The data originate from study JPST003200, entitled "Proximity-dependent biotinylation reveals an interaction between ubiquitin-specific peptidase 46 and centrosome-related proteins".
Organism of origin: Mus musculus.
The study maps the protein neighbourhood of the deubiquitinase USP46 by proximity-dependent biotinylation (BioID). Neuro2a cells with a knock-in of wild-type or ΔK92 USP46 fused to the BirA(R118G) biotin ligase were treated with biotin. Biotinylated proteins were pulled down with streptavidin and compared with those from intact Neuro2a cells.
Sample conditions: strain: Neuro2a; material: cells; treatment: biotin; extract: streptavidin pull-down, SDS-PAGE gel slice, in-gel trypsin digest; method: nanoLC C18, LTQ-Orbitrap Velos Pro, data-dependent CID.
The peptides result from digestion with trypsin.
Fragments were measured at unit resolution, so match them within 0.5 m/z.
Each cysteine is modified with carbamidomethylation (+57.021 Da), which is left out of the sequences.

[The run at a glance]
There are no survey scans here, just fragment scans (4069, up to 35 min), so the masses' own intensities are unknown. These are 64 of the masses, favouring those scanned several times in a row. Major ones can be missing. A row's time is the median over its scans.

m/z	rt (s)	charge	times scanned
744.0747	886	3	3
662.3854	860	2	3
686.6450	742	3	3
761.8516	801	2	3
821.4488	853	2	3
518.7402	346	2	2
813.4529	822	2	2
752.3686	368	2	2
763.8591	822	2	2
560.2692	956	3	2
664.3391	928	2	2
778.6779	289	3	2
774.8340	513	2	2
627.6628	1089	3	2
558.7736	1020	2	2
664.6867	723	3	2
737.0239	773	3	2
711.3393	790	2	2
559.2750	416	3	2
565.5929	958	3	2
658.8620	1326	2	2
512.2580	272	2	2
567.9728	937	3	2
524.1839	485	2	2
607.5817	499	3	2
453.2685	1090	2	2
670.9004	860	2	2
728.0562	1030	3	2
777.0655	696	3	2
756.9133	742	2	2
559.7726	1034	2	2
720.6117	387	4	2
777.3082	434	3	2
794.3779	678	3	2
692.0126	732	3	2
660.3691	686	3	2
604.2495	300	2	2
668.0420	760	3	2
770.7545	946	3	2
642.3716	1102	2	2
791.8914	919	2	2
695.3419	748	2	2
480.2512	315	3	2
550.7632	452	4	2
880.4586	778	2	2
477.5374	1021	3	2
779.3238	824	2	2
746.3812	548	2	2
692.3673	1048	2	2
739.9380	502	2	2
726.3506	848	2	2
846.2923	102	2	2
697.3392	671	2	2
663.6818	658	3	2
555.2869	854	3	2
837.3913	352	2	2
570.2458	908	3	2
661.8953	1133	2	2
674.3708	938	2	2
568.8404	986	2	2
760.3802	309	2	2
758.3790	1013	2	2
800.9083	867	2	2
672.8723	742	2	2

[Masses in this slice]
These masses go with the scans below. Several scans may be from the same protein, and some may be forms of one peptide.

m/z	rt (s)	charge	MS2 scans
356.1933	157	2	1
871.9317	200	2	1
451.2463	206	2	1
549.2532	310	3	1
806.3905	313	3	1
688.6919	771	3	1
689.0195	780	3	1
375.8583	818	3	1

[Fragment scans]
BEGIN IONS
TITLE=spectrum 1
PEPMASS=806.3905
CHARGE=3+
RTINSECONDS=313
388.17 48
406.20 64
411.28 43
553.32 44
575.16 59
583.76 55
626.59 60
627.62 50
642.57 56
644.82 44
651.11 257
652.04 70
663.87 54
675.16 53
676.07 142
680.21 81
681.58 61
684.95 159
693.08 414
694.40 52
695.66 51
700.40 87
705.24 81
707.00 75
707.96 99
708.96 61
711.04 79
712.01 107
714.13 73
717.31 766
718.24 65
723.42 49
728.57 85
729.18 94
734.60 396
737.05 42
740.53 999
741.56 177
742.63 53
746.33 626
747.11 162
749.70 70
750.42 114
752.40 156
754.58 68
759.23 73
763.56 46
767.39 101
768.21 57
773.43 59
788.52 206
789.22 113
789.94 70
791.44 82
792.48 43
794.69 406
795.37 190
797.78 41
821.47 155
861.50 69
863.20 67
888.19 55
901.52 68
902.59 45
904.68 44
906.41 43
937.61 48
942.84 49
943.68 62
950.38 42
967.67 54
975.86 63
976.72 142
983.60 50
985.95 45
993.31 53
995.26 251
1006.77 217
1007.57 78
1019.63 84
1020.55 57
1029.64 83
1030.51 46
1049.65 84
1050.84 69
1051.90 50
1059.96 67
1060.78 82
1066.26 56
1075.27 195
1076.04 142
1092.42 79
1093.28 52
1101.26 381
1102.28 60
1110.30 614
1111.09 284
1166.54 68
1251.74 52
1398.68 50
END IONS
Candidates: {"VVTESQKEQHSDLDKSSIHSY": "secure"}
Assigned peaks:
ion	m/z
y19^3	740.53
b19^3	717.31
b20^3	746.33
y19^2	1110.30
y6	693.08
y19-18^2	1101.26
y17^2	995.26
b18^2	1006.77
b19^2	1075.27
b12^2	684.95
y7	821.47
b12-18^2	676.07
y9	1049.65
b9	1029.64
y9 isotope	1050.84
b8	901.52
b10	1166.54
y3	406.20
b10^2	583.76
y3-18	388.17
b9 isotope	1030.51
b8 isotope	902.59
b16^2	906.41

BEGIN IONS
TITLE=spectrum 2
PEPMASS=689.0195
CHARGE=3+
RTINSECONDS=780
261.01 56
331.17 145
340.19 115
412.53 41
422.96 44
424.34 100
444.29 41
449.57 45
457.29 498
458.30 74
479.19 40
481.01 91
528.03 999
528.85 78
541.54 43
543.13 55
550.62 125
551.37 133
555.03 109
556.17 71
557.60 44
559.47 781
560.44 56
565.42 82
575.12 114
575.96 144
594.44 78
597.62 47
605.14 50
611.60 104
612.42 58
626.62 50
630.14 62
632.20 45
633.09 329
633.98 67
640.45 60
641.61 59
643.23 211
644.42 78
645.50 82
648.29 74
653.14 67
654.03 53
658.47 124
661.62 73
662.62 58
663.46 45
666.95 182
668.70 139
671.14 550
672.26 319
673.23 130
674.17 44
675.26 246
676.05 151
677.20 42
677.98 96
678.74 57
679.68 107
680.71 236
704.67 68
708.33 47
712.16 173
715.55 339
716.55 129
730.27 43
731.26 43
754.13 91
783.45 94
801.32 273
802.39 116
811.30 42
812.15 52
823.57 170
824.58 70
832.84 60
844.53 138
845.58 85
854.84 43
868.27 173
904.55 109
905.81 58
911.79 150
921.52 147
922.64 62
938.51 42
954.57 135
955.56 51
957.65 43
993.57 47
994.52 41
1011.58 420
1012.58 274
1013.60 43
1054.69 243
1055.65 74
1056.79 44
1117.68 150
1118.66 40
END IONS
Candidates: {"AAEN(deam)GAQSAPLPLEGVDISPK": "uncertain", "AAENGAQ(deam)SAPLPLEGVDISPK": "uncertain"}
Same sequence; the site is what is uncertain.
Assigned peaks (best match):
ion	m/z
y10^2	528.03
y5	559.47
b11	1011.58
y7	715.55
y12^2	633.09
b11 isotope	1012.58
b9	801.32
y10	1054.69
b7	643.23
b14-18^2	666.95
b18^2	868.27
y14^2	712.16
b19^2	911.79
y3	331.17
y13^2	668.70
y8	844.53
y7 isotope	716.55
y6	658.47
b9 isotope	802.39
b12^2	555.03
b13^2	611.60
b9-18	783.45
b16^2	754.13
y8 isotope	845.58
b7 isotope	644.42
y10 isotope	1055.65
y6-18	640.45
y5 isotope	560.44
y9	957.65
b8	730.27

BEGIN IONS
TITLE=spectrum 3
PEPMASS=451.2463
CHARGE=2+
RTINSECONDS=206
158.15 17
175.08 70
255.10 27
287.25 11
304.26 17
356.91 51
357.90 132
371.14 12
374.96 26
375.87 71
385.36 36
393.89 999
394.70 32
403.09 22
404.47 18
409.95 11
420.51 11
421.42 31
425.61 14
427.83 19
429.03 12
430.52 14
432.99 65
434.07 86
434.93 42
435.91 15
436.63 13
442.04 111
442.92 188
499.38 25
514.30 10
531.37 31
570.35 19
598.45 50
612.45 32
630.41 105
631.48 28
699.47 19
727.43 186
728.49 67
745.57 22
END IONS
Candidates: {"SSEVARPR": "probable"}
Assigned peaks:
ion	m/z
y6 or b7	727.43
precursor-18^2	442.04
b6	630.41
y5	598.45
b6-18	612.45
b6 isotope	631.48
y2-17	255.10
y4	499.38
b4	403.09

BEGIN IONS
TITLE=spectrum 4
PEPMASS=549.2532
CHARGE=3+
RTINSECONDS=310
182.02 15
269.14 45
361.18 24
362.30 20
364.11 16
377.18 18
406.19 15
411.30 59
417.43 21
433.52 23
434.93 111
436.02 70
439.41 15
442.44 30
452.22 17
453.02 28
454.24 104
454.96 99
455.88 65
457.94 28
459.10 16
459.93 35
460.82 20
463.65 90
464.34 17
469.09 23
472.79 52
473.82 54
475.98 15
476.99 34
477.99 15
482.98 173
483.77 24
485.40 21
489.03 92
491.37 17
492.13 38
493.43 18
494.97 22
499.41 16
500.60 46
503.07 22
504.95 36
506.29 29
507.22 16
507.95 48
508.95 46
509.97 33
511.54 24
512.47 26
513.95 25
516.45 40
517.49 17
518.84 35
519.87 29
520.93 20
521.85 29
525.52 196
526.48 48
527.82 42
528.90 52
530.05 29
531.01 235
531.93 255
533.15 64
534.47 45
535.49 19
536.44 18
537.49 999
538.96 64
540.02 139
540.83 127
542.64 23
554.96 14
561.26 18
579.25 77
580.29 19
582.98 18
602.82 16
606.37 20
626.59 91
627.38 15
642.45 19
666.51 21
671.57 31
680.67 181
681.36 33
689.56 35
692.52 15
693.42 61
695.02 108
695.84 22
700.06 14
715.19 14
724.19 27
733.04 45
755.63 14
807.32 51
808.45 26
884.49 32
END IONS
Candidates: {"EQHSDLDKSSIHSY": "secure"}
Assigned peaks:
ion	m/z
y9^2	525.52
b12-18^2 or b12-17^2	680.67
y12^2	695.02
a4 or b12-18^3	454.24
b13^3	489.03
y11^2	626.59
y12^3	463.65
y2	269.14

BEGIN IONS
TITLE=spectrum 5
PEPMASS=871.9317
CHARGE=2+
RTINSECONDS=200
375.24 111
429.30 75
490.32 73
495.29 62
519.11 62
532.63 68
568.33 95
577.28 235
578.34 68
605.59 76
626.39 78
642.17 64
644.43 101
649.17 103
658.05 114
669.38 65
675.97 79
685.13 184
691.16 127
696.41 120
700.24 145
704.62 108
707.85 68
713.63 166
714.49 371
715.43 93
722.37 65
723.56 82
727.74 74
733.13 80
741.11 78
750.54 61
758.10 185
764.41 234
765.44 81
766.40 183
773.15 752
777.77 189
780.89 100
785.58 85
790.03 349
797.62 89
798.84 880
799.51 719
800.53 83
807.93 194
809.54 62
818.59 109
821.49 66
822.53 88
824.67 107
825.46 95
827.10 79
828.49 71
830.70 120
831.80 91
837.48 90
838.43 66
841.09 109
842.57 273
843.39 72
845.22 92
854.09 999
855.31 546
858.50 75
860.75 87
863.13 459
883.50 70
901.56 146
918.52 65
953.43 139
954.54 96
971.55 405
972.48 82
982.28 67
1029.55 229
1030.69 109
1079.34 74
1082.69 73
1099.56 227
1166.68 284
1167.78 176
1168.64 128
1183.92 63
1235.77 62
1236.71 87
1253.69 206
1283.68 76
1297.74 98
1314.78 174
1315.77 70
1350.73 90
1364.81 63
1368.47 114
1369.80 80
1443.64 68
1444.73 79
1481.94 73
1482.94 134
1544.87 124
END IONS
Compared with scan 1, this peptide measures about 674.30 Da lighter. The peaks in common include scan 1's b8, b9 and b10. Moved by the same mass, divided by the ion's charge: that scan's y9 to 375.24 (y3 here), y17^2 to 658.05 (y11^2 here), y19^2 to 773.15 (y13^2 here).
Candidates: {"VVTESQKEQHSDLDK": "secure"}
Assigned peaks:
ion	m/z
b14^2	798.84
y13^2	773.15
precursor-18^2	863.13
y8	971.55
y6	714.49
b10	1166.68
y7	842.57
y5	577.28
b9	1029.55
y9	1099.56
b11	1253.69
b10 isotope	1167.78
y11	1314.78
b8	901.56
y8-18	953.43
y13	1544.87
y6-18	696.41
y11^2	658.05
y3	375.24
b9 isotope	1030.69
b6	644.43
y11-17	1297.74
y8-18 isotope	954.54
y6 isotope	715.43
b12-18	1350.73
y14^2	822.53
b11-17	1236.71
y8 isotope	972.48
b6-18	626.39
b4	429.30
b13	1481.94
y9-17	1082.69
y4	490.32
y7 isotope	843.39
b8-18	883.50
y11 isotope	1315.77
y5 isotope	578.34
y12	1443.64
y12^2	722.37
b11-18	1235.77

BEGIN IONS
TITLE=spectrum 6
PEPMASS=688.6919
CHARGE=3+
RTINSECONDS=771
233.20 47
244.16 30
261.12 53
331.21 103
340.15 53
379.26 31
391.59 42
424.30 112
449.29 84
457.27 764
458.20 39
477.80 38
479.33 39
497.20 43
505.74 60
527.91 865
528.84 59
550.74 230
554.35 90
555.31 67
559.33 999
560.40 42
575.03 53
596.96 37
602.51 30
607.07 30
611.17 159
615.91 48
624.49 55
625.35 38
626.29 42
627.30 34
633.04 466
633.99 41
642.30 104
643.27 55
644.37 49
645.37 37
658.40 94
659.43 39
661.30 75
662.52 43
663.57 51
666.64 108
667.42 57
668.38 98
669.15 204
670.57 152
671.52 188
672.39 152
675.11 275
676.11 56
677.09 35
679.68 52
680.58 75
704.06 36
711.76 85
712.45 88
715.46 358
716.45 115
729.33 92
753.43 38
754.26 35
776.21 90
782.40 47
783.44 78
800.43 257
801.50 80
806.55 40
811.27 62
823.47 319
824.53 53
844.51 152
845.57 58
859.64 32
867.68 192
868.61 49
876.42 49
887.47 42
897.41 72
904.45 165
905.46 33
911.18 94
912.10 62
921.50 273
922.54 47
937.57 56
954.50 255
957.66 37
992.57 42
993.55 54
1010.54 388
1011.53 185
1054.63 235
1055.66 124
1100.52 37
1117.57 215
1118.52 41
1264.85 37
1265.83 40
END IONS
Candidates: {"AAENGAQSAPLPLEGVDISPK": "secure"}
Assigned peaks:
ion	m/z
y5	559.33
y10^2	527.91
y12^2	633.04
b11	1010.54
y7	715.46
b9	800.43
y10	1054.63
b18^2	867.68
b11 isotope	1011.53
b13^2	611.17
y8	844.51
y10 isotope	1055.66
y7 isotope	716.45
b14-18^2	666.64
b7	642.30
y3	331.21
y13^2	668.38
b19^2	911.18
y6	658.40
b8	729.33
y15^2	776.21
b12^2	554.35
y14^2	711.76
b10^2	449.29
b9 isotope	801.50
b10	897.41
y8 isotope	845.57
b7 isotope	643.27
b11-17	993.55
b9-18	782.40
b11-18	992.57
y5 isotope	560.40
b16^2	753.43
y9	957.66
y12	1264.85

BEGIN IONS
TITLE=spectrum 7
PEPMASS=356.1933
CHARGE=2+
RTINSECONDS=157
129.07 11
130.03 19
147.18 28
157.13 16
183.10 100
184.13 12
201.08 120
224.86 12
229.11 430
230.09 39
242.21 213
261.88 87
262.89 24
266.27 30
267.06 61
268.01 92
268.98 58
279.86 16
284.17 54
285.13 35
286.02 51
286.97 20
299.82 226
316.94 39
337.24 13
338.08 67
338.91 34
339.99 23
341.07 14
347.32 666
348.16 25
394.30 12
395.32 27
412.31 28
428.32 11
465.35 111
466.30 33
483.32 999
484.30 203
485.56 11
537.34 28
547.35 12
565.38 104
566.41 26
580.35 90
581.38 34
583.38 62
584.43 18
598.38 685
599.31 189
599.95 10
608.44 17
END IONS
Candidates: {"DIAAGHK": "probable"}
Assigned peaks:
ion	m/z
y5	483.32
precursor-18^2	347.32
b2	229.11
y5^2	242.21
y5 isotope	484.30
a2	201.08
b6	565.38
y2-17	267.06
y2	284.17
y4	412.31
y1	147.18
b6 isotope	566.41

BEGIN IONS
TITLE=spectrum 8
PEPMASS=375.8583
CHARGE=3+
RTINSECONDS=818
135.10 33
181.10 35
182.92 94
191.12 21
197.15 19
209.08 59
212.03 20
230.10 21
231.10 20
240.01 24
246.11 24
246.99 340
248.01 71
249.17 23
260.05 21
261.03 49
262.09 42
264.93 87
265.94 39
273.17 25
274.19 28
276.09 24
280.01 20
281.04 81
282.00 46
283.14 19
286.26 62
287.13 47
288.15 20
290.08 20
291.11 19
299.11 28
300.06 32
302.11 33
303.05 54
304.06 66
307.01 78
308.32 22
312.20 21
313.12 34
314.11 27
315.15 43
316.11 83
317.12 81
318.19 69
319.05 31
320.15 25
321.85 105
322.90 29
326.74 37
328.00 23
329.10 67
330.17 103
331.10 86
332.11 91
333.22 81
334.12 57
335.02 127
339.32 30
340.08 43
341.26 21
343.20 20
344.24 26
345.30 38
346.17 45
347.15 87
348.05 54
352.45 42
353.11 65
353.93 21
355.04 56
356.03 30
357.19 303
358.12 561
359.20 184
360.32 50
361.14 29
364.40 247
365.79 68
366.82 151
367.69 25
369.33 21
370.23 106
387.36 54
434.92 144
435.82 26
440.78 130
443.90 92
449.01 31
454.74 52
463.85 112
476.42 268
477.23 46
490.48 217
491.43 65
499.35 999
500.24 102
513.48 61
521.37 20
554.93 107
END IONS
Candidates: {"QQLSLYMDK": "uncertain"}
Assigned peaks:
ion	m/z
y8^2	499.35
b6-18^2	358.12
b8^2 or y8-18^2	490.48
y5^2	335.02

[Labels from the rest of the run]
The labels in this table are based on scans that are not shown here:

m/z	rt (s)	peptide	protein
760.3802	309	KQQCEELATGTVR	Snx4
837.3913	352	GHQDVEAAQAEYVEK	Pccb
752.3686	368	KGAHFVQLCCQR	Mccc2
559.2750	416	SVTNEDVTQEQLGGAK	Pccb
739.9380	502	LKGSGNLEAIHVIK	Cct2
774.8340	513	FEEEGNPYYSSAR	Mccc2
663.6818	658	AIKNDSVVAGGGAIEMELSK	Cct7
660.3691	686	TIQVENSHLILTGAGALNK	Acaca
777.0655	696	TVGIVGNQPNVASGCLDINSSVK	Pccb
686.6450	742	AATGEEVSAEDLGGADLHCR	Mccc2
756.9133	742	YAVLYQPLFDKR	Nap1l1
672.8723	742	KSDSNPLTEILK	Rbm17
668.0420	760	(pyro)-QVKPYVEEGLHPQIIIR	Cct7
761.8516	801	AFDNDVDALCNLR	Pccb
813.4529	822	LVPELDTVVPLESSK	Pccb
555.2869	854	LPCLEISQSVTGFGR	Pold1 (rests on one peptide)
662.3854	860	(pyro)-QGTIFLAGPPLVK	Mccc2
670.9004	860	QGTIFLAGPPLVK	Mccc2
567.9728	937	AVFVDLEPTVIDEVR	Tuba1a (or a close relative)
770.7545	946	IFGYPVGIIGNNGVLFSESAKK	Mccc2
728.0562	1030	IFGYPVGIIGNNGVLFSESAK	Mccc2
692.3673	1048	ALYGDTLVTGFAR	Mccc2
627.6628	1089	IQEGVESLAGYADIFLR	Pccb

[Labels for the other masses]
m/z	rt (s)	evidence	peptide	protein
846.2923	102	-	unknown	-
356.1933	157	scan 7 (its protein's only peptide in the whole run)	DIAAGHK	Notch3 (rests on one peptide)
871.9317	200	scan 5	VVTESQKEQHSDLDK	Prph
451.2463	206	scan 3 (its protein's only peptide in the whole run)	SSEVARPR	Uncharacterized protein (Q8BNC5) (rests on one peptide)
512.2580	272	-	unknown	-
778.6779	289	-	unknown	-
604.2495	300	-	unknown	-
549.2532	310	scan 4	EQHSDLDKSSIHSY	Prph
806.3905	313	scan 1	VVTESQKEQHSDLDKSSIHSY	Prph
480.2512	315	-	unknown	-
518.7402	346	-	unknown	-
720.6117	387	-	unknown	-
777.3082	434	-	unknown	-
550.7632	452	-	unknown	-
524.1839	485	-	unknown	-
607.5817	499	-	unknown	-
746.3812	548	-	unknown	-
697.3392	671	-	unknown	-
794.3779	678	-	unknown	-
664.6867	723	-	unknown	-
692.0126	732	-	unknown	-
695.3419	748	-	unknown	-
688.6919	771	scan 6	AAENGAQSAPLPLEGVDISPK	Fkbp4
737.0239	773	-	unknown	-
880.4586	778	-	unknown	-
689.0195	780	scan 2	AAEN(deam)GAQSAPLPLEGVDISPK (site uncertain)	Fkbp4
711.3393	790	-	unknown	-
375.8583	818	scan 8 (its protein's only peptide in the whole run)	QQLSLYMDK (only a guess)	Txlng, if the peptide is right (rests on one peptide)
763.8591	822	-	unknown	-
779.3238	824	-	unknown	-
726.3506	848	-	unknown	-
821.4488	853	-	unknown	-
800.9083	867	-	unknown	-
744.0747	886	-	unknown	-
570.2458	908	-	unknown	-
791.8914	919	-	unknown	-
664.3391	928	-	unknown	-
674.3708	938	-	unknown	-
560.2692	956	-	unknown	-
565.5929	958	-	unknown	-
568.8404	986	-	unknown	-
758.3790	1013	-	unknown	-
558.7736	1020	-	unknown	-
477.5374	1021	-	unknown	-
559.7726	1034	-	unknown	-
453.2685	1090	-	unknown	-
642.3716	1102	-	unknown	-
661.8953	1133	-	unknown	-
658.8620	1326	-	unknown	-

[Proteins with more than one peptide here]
- Scans 1, 4 and 5: 3 peptides of Peripherin (Prph, P15331). These scans cover residues 455-475 of its 475 residues.